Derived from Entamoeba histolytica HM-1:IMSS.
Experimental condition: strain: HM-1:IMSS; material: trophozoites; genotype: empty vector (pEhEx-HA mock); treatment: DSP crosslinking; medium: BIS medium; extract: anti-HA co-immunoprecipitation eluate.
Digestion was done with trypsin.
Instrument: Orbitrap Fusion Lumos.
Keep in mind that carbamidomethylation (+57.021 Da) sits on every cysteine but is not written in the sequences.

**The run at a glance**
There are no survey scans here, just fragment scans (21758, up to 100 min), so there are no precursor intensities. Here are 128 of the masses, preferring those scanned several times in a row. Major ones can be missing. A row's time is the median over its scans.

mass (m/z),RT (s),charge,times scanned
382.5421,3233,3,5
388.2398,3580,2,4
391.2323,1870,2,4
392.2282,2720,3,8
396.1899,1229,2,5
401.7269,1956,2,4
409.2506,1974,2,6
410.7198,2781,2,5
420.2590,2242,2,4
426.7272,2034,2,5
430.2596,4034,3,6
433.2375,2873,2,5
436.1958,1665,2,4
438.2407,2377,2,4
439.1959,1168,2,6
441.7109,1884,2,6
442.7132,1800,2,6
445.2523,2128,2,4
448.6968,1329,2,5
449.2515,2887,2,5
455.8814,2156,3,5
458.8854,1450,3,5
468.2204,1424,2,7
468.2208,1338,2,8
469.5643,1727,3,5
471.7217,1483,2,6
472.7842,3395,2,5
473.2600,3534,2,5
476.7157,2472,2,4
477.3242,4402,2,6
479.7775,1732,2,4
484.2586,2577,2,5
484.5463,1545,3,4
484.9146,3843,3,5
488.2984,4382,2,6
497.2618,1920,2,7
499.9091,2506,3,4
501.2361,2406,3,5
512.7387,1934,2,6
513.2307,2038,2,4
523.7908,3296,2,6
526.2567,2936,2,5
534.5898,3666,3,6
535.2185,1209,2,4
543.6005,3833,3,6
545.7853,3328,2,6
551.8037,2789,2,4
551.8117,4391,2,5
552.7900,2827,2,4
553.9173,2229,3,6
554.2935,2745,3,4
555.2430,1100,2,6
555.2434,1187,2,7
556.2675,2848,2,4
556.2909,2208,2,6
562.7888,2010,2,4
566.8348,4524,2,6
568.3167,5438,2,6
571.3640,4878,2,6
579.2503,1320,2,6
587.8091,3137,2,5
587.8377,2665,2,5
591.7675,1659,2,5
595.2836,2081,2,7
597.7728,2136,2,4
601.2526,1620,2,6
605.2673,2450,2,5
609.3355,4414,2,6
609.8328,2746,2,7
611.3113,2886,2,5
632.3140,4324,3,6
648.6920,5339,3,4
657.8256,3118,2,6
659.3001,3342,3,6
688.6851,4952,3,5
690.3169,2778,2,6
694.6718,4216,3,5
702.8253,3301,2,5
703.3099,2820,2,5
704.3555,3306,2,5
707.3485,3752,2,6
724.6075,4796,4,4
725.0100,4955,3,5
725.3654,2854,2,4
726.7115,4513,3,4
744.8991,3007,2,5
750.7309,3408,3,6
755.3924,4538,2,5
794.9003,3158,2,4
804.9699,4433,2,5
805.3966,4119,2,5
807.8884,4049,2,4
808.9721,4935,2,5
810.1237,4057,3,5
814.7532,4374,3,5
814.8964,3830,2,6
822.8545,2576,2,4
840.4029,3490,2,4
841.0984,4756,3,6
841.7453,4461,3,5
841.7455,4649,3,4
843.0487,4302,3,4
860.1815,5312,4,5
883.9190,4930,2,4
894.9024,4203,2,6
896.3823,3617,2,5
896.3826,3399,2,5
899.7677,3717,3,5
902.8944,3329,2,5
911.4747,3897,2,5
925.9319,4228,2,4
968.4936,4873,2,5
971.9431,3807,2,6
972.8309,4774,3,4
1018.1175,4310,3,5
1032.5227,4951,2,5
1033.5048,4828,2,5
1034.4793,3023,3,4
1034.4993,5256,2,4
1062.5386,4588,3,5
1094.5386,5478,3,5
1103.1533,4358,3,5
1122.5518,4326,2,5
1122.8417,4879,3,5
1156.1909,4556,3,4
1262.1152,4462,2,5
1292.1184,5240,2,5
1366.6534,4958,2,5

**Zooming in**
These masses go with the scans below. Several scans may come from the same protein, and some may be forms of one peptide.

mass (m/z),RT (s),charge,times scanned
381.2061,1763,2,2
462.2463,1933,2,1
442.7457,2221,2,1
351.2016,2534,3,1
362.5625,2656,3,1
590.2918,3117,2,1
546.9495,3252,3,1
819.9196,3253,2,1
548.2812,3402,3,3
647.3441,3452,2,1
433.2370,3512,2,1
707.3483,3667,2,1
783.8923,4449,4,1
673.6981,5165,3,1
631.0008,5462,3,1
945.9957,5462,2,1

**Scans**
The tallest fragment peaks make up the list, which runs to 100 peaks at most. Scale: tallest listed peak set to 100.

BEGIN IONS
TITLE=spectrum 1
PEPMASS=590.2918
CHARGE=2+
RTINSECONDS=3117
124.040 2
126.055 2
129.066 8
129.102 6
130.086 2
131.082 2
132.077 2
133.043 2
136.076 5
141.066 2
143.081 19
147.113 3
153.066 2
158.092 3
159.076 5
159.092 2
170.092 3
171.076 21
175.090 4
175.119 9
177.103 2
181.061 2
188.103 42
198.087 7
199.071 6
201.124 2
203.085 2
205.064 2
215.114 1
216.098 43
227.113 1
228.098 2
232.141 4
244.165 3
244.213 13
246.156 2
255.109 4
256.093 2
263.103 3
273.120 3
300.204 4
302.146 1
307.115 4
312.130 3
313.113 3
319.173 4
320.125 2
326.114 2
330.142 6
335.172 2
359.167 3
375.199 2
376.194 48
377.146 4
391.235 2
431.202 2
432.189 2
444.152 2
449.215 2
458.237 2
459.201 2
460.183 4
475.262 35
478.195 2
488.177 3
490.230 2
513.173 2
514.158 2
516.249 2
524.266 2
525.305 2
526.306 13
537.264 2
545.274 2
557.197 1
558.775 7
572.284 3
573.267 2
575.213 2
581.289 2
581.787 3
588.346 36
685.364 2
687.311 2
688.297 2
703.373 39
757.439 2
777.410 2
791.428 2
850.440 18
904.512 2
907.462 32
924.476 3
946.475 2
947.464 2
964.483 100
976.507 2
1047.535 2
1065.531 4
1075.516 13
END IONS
Annotated peaks: y1 +R (175.119), y2 +G (232.141), y3 +S (319.173), y4 +G (376.194), y5 +V (475.262), y6 +L (588.346), y7 +D (703.373), y8 +F (850.440), y9 +G (907.462), y10 +G (964.483), y11 +T (1065.531), b2 +NT (216.098), b3 +G (273.120), b4 +G (330.142), y1-NH3 (158.092), y2-NH3 (215.114), y3-NH3 (302.146), y4-NH3 (359.167), y5-NH3 (458.237), y7-H2O (685.364), y10-H2O (946.475), y10-NH3 (947.464), y11-H2O++ (524.266), b2-H2O (198.087), b2-NH3 (199.071), b3-H2O (255.109), b3-NH3 (256.093), b4-H2O (312.130), b4-NH3 (313.113), b5-H2O (459.201), b5-NH3 (460.183), b6-NH3 (575.213), b7-H2O (687.311), b7-NH3 (688.297), a2 (188.103), precursor-H2O++ (581.289), internal TG-CO (131.082), internal TG-H2O (141.066), internal TG (159.076), internal FD (263.103), internal GFD (320.125), internal GGFD (377.146), precursor-H2O++ isotope (581.787)
Assignment: NTGGFDLVGSGR (prob. 99%)
Protein: Pyrophosphate--fructose 6-phosphate 1-phosphotransferase (EHI_000730, C4LZC2)

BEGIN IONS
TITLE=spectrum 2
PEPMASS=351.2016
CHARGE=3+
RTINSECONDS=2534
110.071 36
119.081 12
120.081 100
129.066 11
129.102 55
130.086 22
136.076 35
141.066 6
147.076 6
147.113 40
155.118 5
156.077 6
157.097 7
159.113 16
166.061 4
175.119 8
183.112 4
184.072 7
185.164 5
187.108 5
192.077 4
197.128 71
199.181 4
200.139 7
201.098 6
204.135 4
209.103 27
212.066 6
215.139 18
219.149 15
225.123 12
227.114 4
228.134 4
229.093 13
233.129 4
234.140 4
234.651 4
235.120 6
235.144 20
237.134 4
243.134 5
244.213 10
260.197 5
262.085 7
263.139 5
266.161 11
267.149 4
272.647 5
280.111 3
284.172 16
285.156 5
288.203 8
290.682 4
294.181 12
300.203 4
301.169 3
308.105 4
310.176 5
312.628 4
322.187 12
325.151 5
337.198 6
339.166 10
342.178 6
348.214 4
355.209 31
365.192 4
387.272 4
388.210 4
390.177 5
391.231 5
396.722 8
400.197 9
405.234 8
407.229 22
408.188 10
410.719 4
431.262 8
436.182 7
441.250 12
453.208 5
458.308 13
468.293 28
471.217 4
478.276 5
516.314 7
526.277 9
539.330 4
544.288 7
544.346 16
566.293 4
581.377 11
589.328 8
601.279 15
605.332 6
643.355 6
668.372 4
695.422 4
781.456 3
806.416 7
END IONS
Annotated peaks: y1 +K (147.113), y2 +H (284.172), y3 +A (355.209), y4 +L (468.293), y4++ (234.651), y5 +L (581.377), y6 +N (695.422), y6++ (348.214), y7++ +N (405.234), b2 +EL (243.134), b4 +NN (471.217), y1-H2O (129.102), y1-NH3 (130.086), y2-H2O (266.161), y3-H2O (337.198), y7-NH3++ (396.722), b2-H2O (225.123), b3-H2O (339.166), b4-H2O (453.208), b5-H2O (566.293), a2 (215.139), internal LAH (322.187), internal LNN (342.178), imm H (110.071)
Assignment: ELNNLLAHK (prob. 99%)
Protein: Pyrophosphate--fructose 6-phosphate 1-phosphotransferase (EHI_000730, C4LZC2)
Further peaks fit a co-eluting peptide: FVYVHPYK (3+, m/z 351.52): y2 (310.176), y3 (407.229), y4 (544.288), y5 (643.355), y6 (806.416)

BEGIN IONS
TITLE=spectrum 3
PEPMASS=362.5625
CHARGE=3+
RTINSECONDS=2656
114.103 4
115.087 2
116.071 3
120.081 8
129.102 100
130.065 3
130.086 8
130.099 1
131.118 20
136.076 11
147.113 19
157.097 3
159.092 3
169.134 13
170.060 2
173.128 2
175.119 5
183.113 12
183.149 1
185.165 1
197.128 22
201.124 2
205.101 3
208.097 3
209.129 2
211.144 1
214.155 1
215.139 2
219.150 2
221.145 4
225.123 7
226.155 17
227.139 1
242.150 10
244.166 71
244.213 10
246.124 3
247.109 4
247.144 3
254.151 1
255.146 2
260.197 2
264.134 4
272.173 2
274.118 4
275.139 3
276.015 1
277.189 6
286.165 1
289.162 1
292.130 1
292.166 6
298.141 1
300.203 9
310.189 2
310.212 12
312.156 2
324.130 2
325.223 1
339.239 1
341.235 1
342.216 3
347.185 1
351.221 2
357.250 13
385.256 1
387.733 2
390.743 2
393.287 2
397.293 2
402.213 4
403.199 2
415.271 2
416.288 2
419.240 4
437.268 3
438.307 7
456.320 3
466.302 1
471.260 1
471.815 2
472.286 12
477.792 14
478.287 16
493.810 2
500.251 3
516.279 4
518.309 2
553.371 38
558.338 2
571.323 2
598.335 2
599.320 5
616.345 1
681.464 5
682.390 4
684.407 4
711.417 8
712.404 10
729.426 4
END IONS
Annotated peaks: y1 +K (147.113), y2 +P (244.166), y3 +L (357.250), y4 +V (456.320), y5 +P (553.371), y5++ (277.189), y6 +K (681.464), y6++ (341.235), b2 +LQ (242.150), b6 (729.426), y1-H2O (129.102), y1-NH3 (130.086), y2-H2O (226.155), y2-NH3 (227.139), y3-H2O (339.239), y4-H2O (438.307), y8-NH3++ (478.287), b2-NH3 (225.123), b4-NH3 (516.279), b6-H2O (711.417), b6-NH3 (712.404), a2 (214.155), internal PVL (310.212), internal KPV (325.223), imm Y (136.076)
Assignment: LQYKPVLPK (prob. 99%)
Protein: Pyrophosphate--fructose 6-phosphate 1-phosphotransferase (EHI_000730, C4LZC2)

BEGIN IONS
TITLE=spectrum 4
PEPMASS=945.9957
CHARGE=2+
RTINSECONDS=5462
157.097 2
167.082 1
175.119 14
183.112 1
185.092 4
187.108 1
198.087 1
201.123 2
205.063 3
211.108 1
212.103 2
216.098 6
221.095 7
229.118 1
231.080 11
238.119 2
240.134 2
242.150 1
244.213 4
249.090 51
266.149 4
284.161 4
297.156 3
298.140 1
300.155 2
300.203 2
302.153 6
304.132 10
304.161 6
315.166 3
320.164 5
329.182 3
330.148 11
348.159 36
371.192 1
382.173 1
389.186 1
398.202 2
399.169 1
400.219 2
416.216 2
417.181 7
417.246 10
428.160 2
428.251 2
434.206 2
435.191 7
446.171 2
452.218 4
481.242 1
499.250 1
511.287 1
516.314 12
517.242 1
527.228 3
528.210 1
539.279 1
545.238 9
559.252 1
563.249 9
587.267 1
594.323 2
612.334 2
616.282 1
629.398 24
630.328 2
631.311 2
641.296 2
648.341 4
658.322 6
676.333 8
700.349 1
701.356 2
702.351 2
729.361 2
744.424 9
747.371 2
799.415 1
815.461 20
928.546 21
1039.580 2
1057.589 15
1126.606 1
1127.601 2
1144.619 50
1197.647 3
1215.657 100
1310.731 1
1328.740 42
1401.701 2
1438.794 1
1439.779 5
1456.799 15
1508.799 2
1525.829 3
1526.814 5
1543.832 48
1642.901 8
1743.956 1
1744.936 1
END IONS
Annotated peaks: y1 +R (175.119), y2 +E (304.161), y3 +I (417.246), y4 +V (516.314), y5 +I (629.398), y6 +D (744.424), y7 +A (815.461), y8 +I (928.546), y9 +E (1057.589), y10 +S (1144.619), y11 +A (1215.657), y12 +I (1328.740), y13 +Q (1456.799), y14 +S (1543.832), y15 +V (1642.901), y16 +T (1743.956), b2 +M[Oxidation]T (249.090), b3 +V (348.159), b4 +S (435.191), b5 +Q (563.249), b6 +I (676.333), b7 +A (747.371), y3-NH3 (400.219), y9-H2O (1039.580), y10-H2O (1126.606), y10-NH3 (1127.601), y11-H2O (1197.647), y12-H2O (1310.731), y13-H2O (1438.794), y13-NH3 (1439.779), y14-H2O (1525.829), y14-NH3 (1526.814), b2-CH4SO (185.092), b2-H2O (231.080), b3-CH4SO (284.161), b3-H2O (330.148), b4-CH4SO (371.192), b4-H2O (417.181), b5-CH4SO (499.250), b5-H2O (545.238), b6-CH4SO (612.334), b6-H2O (658.322), b7-H2O (729.361), a2 (221.095), a3 (320.164), a6 (648.341), internal TV-H2O (183.112), internal VS (187.108), internal SQ-H2O (198.087), internal TV (201.123), internal SQ (216.098), internal DI (229.118), internal QI (242.150), internal VSQ-H2O (297.156), internal IAD (300.155), internal VSQ (315.166), internal SQI (329.182), internal TVSQ (416.216), internal VSQI (428.251)
Assignment: M[Oxidation]TVSQIASEIADIVIER (prob. 99%)
Protein: Pyrophosphate--fructose 6-phosphate 1-phosphotransferase (EHI_000730, C4LZC2)

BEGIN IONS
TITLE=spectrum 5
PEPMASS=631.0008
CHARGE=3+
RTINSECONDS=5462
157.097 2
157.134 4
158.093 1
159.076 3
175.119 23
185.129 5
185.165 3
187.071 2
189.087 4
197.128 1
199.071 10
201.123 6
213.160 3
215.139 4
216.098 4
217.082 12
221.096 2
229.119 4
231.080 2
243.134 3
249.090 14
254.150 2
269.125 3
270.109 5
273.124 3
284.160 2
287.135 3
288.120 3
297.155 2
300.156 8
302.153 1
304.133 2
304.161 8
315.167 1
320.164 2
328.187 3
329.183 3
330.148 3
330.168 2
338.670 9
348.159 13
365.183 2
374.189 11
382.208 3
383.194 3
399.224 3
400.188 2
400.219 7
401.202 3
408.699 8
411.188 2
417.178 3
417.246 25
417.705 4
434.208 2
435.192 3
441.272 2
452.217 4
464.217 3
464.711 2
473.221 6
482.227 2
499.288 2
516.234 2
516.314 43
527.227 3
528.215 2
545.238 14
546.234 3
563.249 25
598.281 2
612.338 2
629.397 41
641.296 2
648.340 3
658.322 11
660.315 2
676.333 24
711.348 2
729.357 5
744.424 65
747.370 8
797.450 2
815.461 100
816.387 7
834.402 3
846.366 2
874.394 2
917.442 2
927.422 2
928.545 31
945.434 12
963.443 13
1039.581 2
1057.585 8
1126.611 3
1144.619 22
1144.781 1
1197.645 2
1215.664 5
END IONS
The same neutral mass as scan 4, at another charge and at about the same time. Shared peaks include that scan's y4, y5, y6, y7, y8, y9, y10 and y11.
Annotated peaks: y1 +R (175.119), y2 +E (304.161), y3 +I (417.246), y4 +V (516.314), y5 +I (629.397), y6 +D (744.424), y7 +A (815.461), y8 +I (928.545), y9 +E (1057.585), y10 +S (1144.619), y11 +A (1215.664), b2 +M[Oxidation]T (249.090), b3 +V (348.159), b4 +S (435.192), b5 +Q (563.249), b6 +I (676.333), b7 +A (747.370), b8 +S (834.402), b9 +E (963.443), y1-NH3 (158.093), y2-NH3 (287.135), y3-NH3 (400.219), y4-NH3 (499.288), y7-H2O (797.450), y9-H2O (1039.581), y10-H2O (1126.611), y11-H2O (1197.645), b2-H2O (231.080), b3-CH4SO (284.160), b3-H2O (330.148), b4-H2O (417.178), b5-H2O (545.238), b6-CH4SO (612.338), b6-H2O (658.322), b7-H2O (729.357), b8-H2O (816.387), b9-H2O (945.434), a2 (221.096), a3 (320.164), a6 (648.340), internal IA-CO (157.134), internal AS (159.076), internal IA (185.129), internal IV-CO (185.165), internal AD (187.071), internal SE-CO (189.087), internal SE-H2O (199.071), internal TV (201.123), internal IV (213.160), internal EI-CO (215.139), internal SQ (216.098), internal SE (217.082), internal DI (229.119), internal EI (243.134), internal ASE-H2O (270.109), internal ASE (288.120), internal VSQ-H2O (297.155), internal IAD (300.156), internal VSQ (315.167), internal DIV (328.187), internal SQI (329.183), internal SEI (330.168), internal ADIV (399.224), internal IASE (401.202), internal DIVI (441.272)
Assignment: M[Oxidation]TVSQIASEIADIVIER (prob. 99%)
Protein: Pyrophosphate--fructose 6-phosphate 1-phosphotransferase (EHI_000730, C4LZC2)

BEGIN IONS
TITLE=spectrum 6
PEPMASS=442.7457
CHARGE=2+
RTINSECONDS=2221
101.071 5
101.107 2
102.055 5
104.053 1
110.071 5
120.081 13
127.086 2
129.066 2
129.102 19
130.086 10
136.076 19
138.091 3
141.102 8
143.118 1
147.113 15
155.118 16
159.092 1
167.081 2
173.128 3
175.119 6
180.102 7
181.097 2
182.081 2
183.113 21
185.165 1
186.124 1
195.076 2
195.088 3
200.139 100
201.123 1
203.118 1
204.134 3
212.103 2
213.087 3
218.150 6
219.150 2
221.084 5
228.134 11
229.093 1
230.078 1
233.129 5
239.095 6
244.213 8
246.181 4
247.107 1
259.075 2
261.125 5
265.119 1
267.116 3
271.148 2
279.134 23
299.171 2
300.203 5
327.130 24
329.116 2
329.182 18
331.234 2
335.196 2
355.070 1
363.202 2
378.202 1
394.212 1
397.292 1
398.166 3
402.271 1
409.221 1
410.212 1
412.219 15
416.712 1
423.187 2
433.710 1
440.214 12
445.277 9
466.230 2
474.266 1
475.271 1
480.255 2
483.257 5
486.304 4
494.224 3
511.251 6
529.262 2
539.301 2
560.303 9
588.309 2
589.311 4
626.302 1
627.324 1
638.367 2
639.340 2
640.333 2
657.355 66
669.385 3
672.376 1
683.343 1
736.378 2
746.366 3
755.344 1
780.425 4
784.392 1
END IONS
Annotated peaks: y1 +K (147.113), y2 +A (218.150), y3 +I (331.234), y4 +N (445.277), y5 +D (560.303), y6 +P (657.355), y6++ (329.182), b2 +NL (228.134), b4 +PD (440.214), y1-H2O (129.102), y1-NH3 (130.086), y2-NH3 (201.123), y6-H2O (639.340), y6-NH3 (640.333), b4-NH3 (423.187), a2 (200.139), a4 (412.219), internal PD (213.087), internal DN (230.078), internal NIA (299.171), internal PDN (327.130), internal PDNIA (511.251), imm K (101.107)
Assignment: NLPDNIAK (prob. 99%)
Protein: Pyrophosphate--fructose 6-phosphate 1-phosphotransferase (EHI_000730, C4LZC2)

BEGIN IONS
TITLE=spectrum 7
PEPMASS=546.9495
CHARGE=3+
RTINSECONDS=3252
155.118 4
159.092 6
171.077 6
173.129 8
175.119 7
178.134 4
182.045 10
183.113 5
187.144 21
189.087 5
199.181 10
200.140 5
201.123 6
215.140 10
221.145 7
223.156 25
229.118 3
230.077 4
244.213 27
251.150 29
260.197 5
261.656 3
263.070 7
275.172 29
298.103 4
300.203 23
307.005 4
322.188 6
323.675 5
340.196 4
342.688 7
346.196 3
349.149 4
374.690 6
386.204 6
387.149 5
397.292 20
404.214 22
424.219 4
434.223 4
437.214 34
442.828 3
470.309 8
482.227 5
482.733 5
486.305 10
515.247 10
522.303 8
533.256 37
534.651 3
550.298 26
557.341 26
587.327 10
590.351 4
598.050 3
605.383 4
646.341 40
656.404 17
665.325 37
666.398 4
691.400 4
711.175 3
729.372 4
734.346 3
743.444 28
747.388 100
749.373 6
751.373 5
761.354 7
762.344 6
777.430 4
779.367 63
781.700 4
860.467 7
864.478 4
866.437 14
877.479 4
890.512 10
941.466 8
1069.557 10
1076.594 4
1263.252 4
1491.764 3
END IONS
Annotated peaks: y3 +GAK (275.172), y4 +E (404.214), y5 +E (533.256), y6 +I (646.341), y6++ (323.675), y7 +T (747.388), y8 +I (860.467), b2 +HI (251.150), b3 +A (322.188), b4 +D (437.214), b5 +I (550.298), b6 +D (665.325), b7 +N (779.367), y2-H2O (200.140), y2-NH3 (201.123), y4-H2O (386.204), y5-H2O (515.247), y7-H2O (729.372), b7-H2O (761.354), b7-NH3 (762.344), a2 (223.156), a5 (522.303), a7 (751.373), internal IT-CO (187.144), internal IT (215.140), internal DI (229.118), internal DN (230.077), internal EEGA (387.149)
Assignment: HIADIDNITIEEGAK (prob. 99%)
Protein: Pyrophosphate--fructose 6-phosphate 1-phosphotransferase (EHI_000730, C4LZC2)

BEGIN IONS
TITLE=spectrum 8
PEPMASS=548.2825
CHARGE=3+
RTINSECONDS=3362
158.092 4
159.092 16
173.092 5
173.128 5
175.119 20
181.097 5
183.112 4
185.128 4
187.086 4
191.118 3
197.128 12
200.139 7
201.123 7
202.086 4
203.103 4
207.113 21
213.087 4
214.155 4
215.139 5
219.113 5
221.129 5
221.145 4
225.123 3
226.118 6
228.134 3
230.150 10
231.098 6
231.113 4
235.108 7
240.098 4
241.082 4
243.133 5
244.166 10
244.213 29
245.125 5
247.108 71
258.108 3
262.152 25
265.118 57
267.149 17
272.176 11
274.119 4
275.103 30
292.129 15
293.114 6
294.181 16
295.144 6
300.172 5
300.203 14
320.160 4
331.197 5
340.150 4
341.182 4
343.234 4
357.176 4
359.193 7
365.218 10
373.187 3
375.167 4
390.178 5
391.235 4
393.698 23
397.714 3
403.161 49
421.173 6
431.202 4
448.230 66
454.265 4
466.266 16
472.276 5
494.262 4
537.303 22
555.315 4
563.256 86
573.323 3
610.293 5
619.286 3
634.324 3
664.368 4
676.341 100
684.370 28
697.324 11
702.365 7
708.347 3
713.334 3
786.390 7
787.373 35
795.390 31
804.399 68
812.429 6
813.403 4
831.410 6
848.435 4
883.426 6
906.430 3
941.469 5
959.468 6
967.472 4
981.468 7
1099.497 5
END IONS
Annotated peaks: y2 +FK (294.181), y3 +A (365.218), y3++ (183.112), y4 +T (466.266), y5 +A (537.303), y6 +F (684.370), y7 +Q (812.429), y8 +E (941.469), b2 +TK (230.150), b3 +I (343.234), b4 +E (472.276), b5 +T (573.323), b6 +E (702.365), b7 +E (831.410), b8 +Q (959.468), y4-NH3++ (225.123), y7-H2O++ (397.714), b4-H2O (454.265), b5-H2O (555.315), b7-H2O (813.403)
Assignment: TKIETEEQFATAFK (prob. 99%)
Protein: Pyrophosphate--fructose 6-phosphate 1-phosphotransferase (EHI_000730, C4LZC2)
Further peaks fit a co-eluting peptide: EYQLDWSR (2+, m/z 548.76): y1 (175.119), y2 (262.152), b2 (293.114), b3 (421.173), y3 (448.230), y4 (563.256), y5 (676.341), y6 (804.399)

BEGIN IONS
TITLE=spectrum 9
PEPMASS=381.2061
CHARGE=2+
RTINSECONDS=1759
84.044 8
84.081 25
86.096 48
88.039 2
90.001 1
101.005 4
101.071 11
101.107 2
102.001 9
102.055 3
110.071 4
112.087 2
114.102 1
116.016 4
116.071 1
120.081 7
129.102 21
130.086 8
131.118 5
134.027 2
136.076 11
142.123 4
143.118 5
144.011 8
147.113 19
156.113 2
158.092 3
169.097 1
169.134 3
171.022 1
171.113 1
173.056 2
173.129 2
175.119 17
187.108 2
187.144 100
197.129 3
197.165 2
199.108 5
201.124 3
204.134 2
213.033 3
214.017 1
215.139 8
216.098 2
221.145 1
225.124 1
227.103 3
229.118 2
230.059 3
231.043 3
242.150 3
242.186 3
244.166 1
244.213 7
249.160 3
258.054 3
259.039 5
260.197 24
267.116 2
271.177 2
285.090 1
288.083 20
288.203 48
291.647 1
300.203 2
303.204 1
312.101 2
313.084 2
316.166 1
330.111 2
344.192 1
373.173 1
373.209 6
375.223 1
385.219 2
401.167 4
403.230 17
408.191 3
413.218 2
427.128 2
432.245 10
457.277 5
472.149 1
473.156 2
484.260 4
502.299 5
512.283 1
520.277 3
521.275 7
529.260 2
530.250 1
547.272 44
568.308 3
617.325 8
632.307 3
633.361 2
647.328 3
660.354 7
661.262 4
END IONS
Annotated peaks: y1 +K (147.113), y2 +L (260.197), y3 +D (375.223), y4 +G (432.245), y5 +D (547.272), y6 +I (660.354), b2 +TI (215.139), y1-H2O (129.102), y1-NH3 (130.086), y2-H2O (242.186), y5-H2O (529.260), y5-NH3 (530.250), b2-H2O (197.129), a2 (187.144), internal DG (173.056), internal ID-CO (201.124), internal ID (229.118), internal DGD (288.083), internal IDGD (401.167), imm K-NH3 (84.081), imm L/I (86.096), imm D (88.039), imm K (101.107)
Assignment: TIDGDLK (prob. 99%)
Protein: Pyrophosphate--fructose 6-phosphate 1-phosphotransferase (EHI_000730, C4LZC2)

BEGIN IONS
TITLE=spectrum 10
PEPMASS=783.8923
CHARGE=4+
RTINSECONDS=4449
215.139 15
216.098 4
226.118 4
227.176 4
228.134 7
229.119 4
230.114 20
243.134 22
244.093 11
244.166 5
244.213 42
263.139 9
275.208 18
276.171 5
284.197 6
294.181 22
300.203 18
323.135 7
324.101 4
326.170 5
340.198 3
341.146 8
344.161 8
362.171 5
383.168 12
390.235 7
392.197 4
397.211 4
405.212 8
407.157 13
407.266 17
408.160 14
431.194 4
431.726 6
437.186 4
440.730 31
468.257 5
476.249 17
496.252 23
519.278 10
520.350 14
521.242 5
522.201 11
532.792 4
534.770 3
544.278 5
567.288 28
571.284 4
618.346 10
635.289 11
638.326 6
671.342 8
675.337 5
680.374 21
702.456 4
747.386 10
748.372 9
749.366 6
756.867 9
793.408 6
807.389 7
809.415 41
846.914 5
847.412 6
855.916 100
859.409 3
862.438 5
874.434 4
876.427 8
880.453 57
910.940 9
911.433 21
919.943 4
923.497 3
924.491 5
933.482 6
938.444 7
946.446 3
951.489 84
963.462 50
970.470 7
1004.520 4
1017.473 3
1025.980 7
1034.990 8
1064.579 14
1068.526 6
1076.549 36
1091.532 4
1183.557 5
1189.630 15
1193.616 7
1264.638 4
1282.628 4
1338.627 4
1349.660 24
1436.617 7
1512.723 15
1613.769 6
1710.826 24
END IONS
Annotated peaks: y2 +KK (275.208), y3 +D (390.235), y4 +E (519.278), y5 +V (618.346), y6 +E (747.386), y7 +E (876.427), y8 +S (963.462), y9 +I (1076.549), y10 +I (1189.630), y10+++ (397.211), y11 +C (1349.660), y11++ (675.337), y12 +Y (1512.723), y12++ (756.867), y13 +T (1613.769), y13++ (807.389), y14 +P (1710.826), y14++ (855.916), y15++ +Q (919.943), y16++ +T (970.470), y17++ +E (1034.990), y18++ +L (1091.532), b4 (383.168), b5 +I (496.252), b6 +A (567.288), b7 +L (680.374), b8 +E (809.415), b8++ (405.212), b9 +A (880.453), b9++ (440.730), b10 +A (951.489), b10++ (476.249), b11 +L (1064.579), b11++ (532.792), b12 +E (1193.616), y7-NH3 (859.409), y14-H2O++ (846.914), y15-H2O++ (910.940), y15-NH3++ (911.433), y17-H2O++ (1025.980), b9-H2O (862.438), b9-H2O++ (431.726), b10-H2O (933.482), a5 (468.257), a10 (923.497), internal LE-CO (215.139), internal QP (226.118), internal II (227.176), internal EV (229.119), internal TQ (230.114), internal LE (243.134), internal YC (324.101), internal PTY-H2O (344.161), internal PTY (362.171), internal YCI (437.186), internal PTYC (522.201), internal PTYCI (635.289), internal PTYCII (748.372), y14-H2O++ isotope (847.412)
Assignment: SASHIALEAALETQPTYCIISEEVEDKK (prob. 99%)
Protein: Pyrophosphate--fructose 6-phosphate 1-phosphotransferase (EHI_000730, C4LZC2)

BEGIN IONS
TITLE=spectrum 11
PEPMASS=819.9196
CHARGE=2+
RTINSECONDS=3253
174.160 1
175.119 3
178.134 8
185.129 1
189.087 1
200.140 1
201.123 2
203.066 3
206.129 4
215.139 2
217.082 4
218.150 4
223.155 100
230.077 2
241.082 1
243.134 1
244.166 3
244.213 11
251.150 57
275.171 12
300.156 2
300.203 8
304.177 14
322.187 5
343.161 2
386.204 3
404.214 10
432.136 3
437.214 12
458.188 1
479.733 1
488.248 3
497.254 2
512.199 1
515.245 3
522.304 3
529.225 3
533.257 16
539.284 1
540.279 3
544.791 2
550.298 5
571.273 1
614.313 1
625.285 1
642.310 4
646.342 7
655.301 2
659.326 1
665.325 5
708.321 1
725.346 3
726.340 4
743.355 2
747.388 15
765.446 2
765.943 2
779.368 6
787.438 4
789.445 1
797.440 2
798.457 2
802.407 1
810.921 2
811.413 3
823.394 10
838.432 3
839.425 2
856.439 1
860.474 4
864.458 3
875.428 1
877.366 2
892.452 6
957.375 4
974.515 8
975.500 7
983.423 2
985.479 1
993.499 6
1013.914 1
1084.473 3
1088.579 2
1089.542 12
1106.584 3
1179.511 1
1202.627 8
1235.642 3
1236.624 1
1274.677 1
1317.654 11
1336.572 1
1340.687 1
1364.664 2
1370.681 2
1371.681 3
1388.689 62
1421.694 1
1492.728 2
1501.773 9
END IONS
The same neutral mass as scan 7, at another charge and at about the same time. The peaks in common include scan 7's b6, b7, y3, y4, y5, y6, y7 and y8.
Annotated peaks: y2 +AK (218.150), y3 +G (275.171), y4 +E (404.214), y5 +E (533.257), y6 +I (646.342), y7 +T (747.388), y8 +I (860.474), y9 +N (974.515), y10 +D (1089.542), y11 +I (1202.627), y12 +D (1317.654), y12++ (659.326), y13 +A (1388.689), y14 +I (1501.773), b2 +HI (251.150), b3 +A (322.187), b4 +D (437.214), b5 +I (550.298), b6 +D (665.325), b7 +N (779.368), b8 +I (892.452), b9 +T (993.499), b9++ (497.254), b10 +I (1106.584), b12 +EE (1364.664), b13 +G (1421.694), b14 +A (1492.728), y2-H2O (200.140), y2-NH3 (201.123), y4-H2O (386.204), y5-H2O (515.245), y13-H2O (1370.681), b3-H2O (304.177), b8-NH3 (875.428), b9-H2O++ (488.248), b10-H2O (1088.579), b10-H2O++ (544.791), a2 (223.155), a5 (522.304), a8 (864.458), precursor-H2O++ (810.921), precursor-NH3++ (811.413), internal IA (185.129), internal IT (215.139), internal DN (230.077), internal IE (243.134), internal IAD (300.156), internal IDN (343.161), internal DIDN (458.188), y13-H2O isotope (1371.681)
Assignment: HIADIDNITIEEGAK (prob. 99%)
Protein: Pyrophosphate--fructose 6-phosphate 1-phosphotransferase (EHI_000730, C4LZC2)

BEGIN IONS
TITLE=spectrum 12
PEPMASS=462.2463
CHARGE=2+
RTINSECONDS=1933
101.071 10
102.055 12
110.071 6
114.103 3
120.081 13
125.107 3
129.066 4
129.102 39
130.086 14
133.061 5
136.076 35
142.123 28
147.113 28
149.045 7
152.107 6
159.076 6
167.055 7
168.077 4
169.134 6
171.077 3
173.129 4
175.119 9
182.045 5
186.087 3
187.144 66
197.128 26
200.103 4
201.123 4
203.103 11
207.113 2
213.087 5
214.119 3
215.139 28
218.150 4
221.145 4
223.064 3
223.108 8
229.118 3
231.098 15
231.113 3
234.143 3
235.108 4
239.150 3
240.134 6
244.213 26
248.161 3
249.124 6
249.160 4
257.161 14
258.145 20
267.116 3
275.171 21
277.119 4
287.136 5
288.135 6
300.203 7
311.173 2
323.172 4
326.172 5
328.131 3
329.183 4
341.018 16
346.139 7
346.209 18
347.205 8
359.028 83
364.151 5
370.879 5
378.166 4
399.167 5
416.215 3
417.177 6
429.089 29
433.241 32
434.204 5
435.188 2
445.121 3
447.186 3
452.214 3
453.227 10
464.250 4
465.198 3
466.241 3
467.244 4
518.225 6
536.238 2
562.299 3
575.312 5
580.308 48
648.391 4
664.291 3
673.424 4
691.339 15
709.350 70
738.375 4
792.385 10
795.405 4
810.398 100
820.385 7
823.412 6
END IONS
Annotated peaks: y1 +K (147.113), y2 +Q (275.171), y3 +A (346.209), y4 +S (433.241), y5 +F (580.308), y6 +E (709.350), y7 +T (810.398), b2 +IT (215.139), y1-H2O (129.102), y1-NH3 (130.086), y2-H2O (257.161), y2-NH3 (258.145), y3-NH3 (329.183), y4-NH3 (416.215), y5-H2O (562.299), y6-H2O (691.339), y7-H2O (792.385), b2-H2O (197.128), b3-H2O (326.172), a2 (187.144), internal SA (159.076), internal AQ (200.103), internal TE-CO (203.103), internal FS-CO (207.113), internal TE-H2O (213.087), internal TE (231.098), internal FS (235.108), internal EF-CO (249.124), internal EF (277.119), internal SAQ (287.136), internal EFS-H2O (346.139), internal EFS (364.151), internal TEF (378.166), internal FSAQ (434.204), internal EFSA (435.188), internal TEFS (465.198), imm Q (101.071), imm E (102.055), imm F (120.081)
Assignment: ITEFSAQK (prob. 99%)
Protein: Pyrophosphate--fructose 6-phosphate 1-phosphotransferase (EHI_000730, C4LZC2)

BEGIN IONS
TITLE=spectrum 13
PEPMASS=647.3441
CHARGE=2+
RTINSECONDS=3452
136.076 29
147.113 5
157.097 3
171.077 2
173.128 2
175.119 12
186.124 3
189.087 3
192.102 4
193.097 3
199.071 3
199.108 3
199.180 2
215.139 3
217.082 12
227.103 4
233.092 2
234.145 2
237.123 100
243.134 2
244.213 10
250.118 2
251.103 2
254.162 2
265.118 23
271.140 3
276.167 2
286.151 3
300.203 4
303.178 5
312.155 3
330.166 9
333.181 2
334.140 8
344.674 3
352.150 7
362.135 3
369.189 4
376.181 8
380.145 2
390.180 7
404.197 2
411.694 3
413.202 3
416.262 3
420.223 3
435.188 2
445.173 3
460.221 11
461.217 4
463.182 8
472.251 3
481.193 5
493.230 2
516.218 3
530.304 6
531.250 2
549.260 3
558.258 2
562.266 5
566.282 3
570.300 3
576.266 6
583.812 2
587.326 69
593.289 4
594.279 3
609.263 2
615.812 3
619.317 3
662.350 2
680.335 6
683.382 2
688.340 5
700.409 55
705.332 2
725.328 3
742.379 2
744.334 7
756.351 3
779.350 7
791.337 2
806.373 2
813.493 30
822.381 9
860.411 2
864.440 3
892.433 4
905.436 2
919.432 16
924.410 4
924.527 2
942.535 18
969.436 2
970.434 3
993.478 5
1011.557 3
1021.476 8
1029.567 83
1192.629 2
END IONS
Annotated peaks: y1 +R (175.119), y2 +Q (303.178), y3 +I (416.262), y4 +N (530.304), y5 +G (587.326), y6 +I (700.409), y7 +L (813.493), y8 +E (942.535), y9 +S (1029.567), y10 +Y (1192.629), b2 +TY (265.118), b3 +S (352.150), b4 +E (481.193), b5 +L (594.279), y2-NH3 (286.151), y5-NH3 (570.300), y6-NH3 (683.382), y8-H2O (924.527), y9-H2O (1011.557), b3-H2O (334.140), b4-H2O (463.182), b5-H2O (576.266), b8-H2O (860.411), a2 (237.123), a5 (566.282), internal SE-CO (189.087), internal SE-H2O (199.071), internal EL-CO (215.139), internal SE (217.082), internal YS-H2O (233.092), internal EL (243.134), internal YS (251.103), internal SEL-H2O (312.155), internal SEL (330.166), internal YSE-H2O (362.135), internal YSE (380.145), internal YSEL (493.230), imm Y (136.076)
Assignment: TYSELIGNIQR (prob. 99%)
Protein: Pyrophosphate--fructose 6-phosphate 1-phosphotransferase (EHI_000730, C4LZC2)
Further peaks fit a co-eluting peptide: RPDM[Oxidation]LDPEYTYM[Oxidation]TFK (3+, m/z 646.96): y1 (147.113), b2 (254.162), b3 (369.189), b6 (744.334), y6 (806.373), y7 (969.436), b8 (970.434)

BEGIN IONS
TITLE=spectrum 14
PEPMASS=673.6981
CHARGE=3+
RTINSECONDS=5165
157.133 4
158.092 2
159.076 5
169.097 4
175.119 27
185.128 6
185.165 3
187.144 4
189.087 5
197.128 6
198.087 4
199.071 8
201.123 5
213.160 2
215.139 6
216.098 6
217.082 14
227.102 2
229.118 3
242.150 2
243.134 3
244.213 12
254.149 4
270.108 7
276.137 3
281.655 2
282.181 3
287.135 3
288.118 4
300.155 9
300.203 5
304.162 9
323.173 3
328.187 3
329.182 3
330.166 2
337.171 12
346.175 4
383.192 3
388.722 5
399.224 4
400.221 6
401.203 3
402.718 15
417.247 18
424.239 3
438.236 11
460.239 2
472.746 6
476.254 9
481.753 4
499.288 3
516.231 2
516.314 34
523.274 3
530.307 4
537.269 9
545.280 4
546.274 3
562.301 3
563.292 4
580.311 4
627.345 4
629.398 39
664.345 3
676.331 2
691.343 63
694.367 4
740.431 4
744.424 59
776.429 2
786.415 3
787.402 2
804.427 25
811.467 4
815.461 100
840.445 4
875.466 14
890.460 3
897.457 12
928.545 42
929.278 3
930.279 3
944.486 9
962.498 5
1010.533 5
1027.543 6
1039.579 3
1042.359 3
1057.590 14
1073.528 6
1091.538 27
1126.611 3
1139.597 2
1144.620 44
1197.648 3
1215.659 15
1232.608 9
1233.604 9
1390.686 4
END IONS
Relative to scan 5, this peptide measures about 128.09 Da heavier. Shared peaks include that scan's y4, y5, y6, y7, y8, y9, y10 and y11. Shifted by that mass: that scan's b3 to 476.254 (b4 here), b5 to 691.343 (b6 here), b6 to 804.427 (b7 here), b7 to 875.466 (b8 here), b8 to 962.498 (b9 here).
Annotated peaks: y1 +R (175.119), y2 +E (304.162), y3 +I (417.247), y4 +V (516.314), y5 +I (629.398), y6 +D (744.424), y7 +A (815.461), y8 +I (928.545), y9 +E (1057.590), y10 +S (1144.620), y11 +A (1215.659), b2 +KM[Oxidation] (276.137), b4 +TV (476.254), b6 +SQ (691.343), b6++ (346.175), b7 +I (804.427), b7++ (402.718), b8 +A (875.466), b8++ (438.236), b9 +S (962.498), b9++ (481.753), b10 +E (1091.538), b10++ (546.274), b13 +IAD (1390.686), y1-NH3 (158.092), y2-NH3 (287.135), y3-NH3 (400.221), y4-NH3 (499.288), y9-H2O (1039.579), y10-H2O (1126.611), y11-H2O (1197.648), b5-H2O (545.280), b6-CH4SO (627.345), b6-H2O++ (337.171), b7-CH4SO (740.431), b7-H2O (786.415), b7-NH3 (787.402), b8-CH4SO (811.467), b9-H2O (944.486), b9-H2O++ (472.746), b10-CH4SO (1027.543), b10-H2O (1073.528), b10-H2O++ (537.269), a7 (776.429), internal IA-CO (157.133), internal AS (159.076), internal IA (185.128), internal IV-CO (185.165), internal SE-CO (189.087), internal SQ-H2O (198.087), internal SE-H2O (199.071), internal TV (201.123), internal IV (213.160), internal EI-CO (215.139), internal SQ (216.098), internal SE (217.082), internal DI (229.118), internal QI (242.150), internal EI (243.134), internal ASE-H2O (270.108), internal ASE (288.118), internal IAD (300.155), internal DIV (328.187), internal SQI (329.182), internal SEI (330.166), internal ADIV (399.224), internal IASE (401.203)
Assignment: KM[Oxidation]TVSQIASEIADIVIER (prob. 99%)
Protein: Pyrophosphate--fructose 6-phosphate 1-phosphotransferase (EHI_000730, C4LZC2)

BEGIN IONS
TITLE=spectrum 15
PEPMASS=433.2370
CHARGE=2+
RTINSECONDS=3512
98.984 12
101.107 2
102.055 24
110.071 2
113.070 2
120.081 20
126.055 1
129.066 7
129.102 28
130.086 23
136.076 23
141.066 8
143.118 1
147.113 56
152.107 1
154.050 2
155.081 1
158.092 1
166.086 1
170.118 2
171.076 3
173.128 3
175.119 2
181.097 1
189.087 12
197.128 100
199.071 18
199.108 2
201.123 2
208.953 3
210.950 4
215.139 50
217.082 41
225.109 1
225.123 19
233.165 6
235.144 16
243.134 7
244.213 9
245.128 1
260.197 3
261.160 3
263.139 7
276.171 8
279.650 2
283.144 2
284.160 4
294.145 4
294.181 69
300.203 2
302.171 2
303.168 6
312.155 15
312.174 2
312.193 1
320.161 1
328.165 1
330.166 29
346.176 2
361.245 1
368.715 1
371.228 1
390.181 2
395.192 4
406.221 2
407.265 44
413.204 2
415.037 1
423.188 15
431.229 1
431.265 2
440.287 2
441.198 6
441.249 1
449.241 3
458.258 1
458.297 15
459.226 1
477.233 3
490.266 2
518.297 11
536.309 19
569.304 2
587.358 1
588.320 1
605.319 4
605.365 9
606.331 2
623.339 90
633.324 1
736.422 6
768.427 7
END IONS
Annotated peaks: y1 +K (147.113), y2 +F (294.181), y3 +L (407.265), y4 +E (536.309), y5 +S (623.339), y5++ (312.174), y6 +L (736.422), y6++ (368.715), b2 +EL (243.134), b3 +S (330.166), y1-H2O (129.102), y1-NH3 (130.086), y2-H2O (276.171), y4-H2O (518.297), y5-H2O++ (303.168), b2-H2O (225.123), b3-H2O (312.155), b4-H2O (441.198), a1 (102.055), a2 (215.139), a3 (302.171), internal LS-CO (173.128), internal SE-CO (189.087), internal SE-H2O (199.071), internal LS (201.123), internal SE (217.082), internal LF-CO (233.165), internal LF (261.160), internal SELF (477.233), imm K (101.107), imm F (120.081)
Assignment: ELSELFK (prob. 99%)
Protein: Pyrophosphate--fructose 6-phosphate 1-phosphotransferase (EHI_000730, C4LZC2)

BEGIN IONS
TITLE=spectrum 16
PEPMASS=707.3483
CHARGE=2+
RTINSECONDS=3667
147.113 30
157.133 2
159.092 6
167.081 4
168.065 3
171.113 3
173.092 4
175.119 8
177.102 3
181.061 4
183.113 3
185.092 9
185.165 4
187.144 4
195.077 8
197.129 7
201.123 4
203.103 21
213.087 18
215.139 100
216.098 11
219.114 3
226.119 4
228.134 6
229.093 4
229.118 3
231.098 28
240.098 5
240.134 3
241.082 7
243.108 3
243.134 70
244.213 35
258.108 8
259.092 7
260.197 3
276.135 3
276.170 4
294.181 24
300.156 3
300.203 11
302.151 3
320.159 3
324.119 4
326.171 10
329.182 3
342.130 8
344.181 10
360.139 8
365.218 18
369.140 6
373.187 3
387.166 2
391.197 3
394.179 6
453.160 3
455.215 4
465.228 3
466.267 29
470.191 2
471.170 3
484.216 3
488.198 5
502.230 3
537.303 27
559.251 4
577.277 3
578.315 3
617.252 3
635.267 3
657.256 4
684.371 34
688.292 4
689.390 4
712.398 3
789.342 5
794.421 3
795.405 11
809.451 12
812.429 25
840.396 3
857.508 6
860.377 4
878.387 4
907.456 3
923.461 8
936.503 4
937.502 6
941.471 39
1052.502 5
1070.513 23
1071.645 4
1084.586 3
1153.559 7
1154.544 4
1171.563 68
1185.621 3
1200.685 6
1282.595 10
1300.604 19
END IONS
Against scan 8, this peptide measures about 229.14 Da lighter. Shared peaks include scan 8's y2, y3, y4, y5, y6, y7 and y8. Moved by the same mass: that scan's b4 to 243.134 (b2 here), b5 to 344.181 (b3 here).
Annotated peaks: y1 +K (147.113), y2 +F (294.181), y3 +A (365.218), y4 +T (466.267), y5 +A (537.303), y6 +F (684.371), y7 +Q (812.429), y8 +E (941.471), y9 +E (1070.513), y10 +T (1171.563), y11 +E (1300.604), b2 +IE (243.134), b3 +T (344.181), y2-H2O (276.170), y7-H2O (794.421), y7-NH3 (795.405), y8-H2O (923.461), y9-H2O (1052.502), y10-H2O (1153.559), y10-NH3 (1154.544), y10-H2O++ (577.277), y11-H2O (1282.595), b3-H2O (326.171), b4-H2O (455.215), a2 (215.139), internal AT (173.092), internal ET-CO (203.103), internal ET-H2O (213.087), internal FA (219.114), internal ET (231.098), internal EQ-H2O (240.098), internal EE-H2O (241.082), internal EQ (258.108), internal EE (259.092), internal QF (276.135), internal FAT-H2O (302.151), internal FAT (320.159), internal ETE-H2O (342.130), internal ETE (360.139), internal FATA (391.197), internal TEEQ (488.198)
Assignment: IETEEQFATAFK (prob. 99%)
Protein: Pyrophosphate--fructose 6-phosphate 1-phosphotransferase (EHI_000730, C4LZC2)

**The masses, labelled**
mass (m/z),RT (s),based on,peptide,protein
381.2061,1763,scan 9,TIDGDLK,EHI_000730
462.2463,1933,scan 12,ITEFSAQK,EHI_000730
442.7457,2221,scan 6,NLPDNIAK,EHI_000730
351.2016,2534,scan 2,ELNNLLAHK,EHI_000730
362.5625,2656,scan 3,LQYKPVLPK,EHI_000730
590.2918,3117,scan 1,NTGGFDLVGSGR,EHI_000730
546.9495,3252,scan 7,HIADIDNITIEEGAK,EHI_000730
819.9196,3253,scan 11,HIADIDNITIEEGAK,EHI_000730
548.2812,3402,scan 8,TKIETEEQFATAFK,EHI_000730
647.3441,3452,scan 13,TYSELIGNIQR,EHI_000730
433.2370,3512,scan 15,ELSELFK,EHI_000730
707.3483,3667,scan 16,IETEEQFATAFK,EHI_000730
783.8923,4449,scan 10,SASHIALEAALETQPTYCIISEEVEDKK,EHI_000730
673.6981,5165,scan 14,KM[Oxidation]TVSQIASEIADIVIER,EHI_000730
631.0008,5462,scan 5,M[Oxidation]TVSQIASEIADIVIER,EHI_000730
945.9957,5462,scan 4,M[Oxidation]TVSQIASEIADIVIER,EHI_000730

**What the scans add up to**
- Scans 1, 2, 3, 4, 5, 6, 7, 8, 9, 10, 11, 12, 13, 14, 15 and 16: 14 peptides of Pyrophosphate--fructose 6-phosphate 1-phosphotransferase (EHI_000730, C4LZC2). These scans cover residues 11-34, 43-49, 133-158, 202-208, 224-234, 252-296, 325-333, 340-347 and 364-371 of its 546 residues.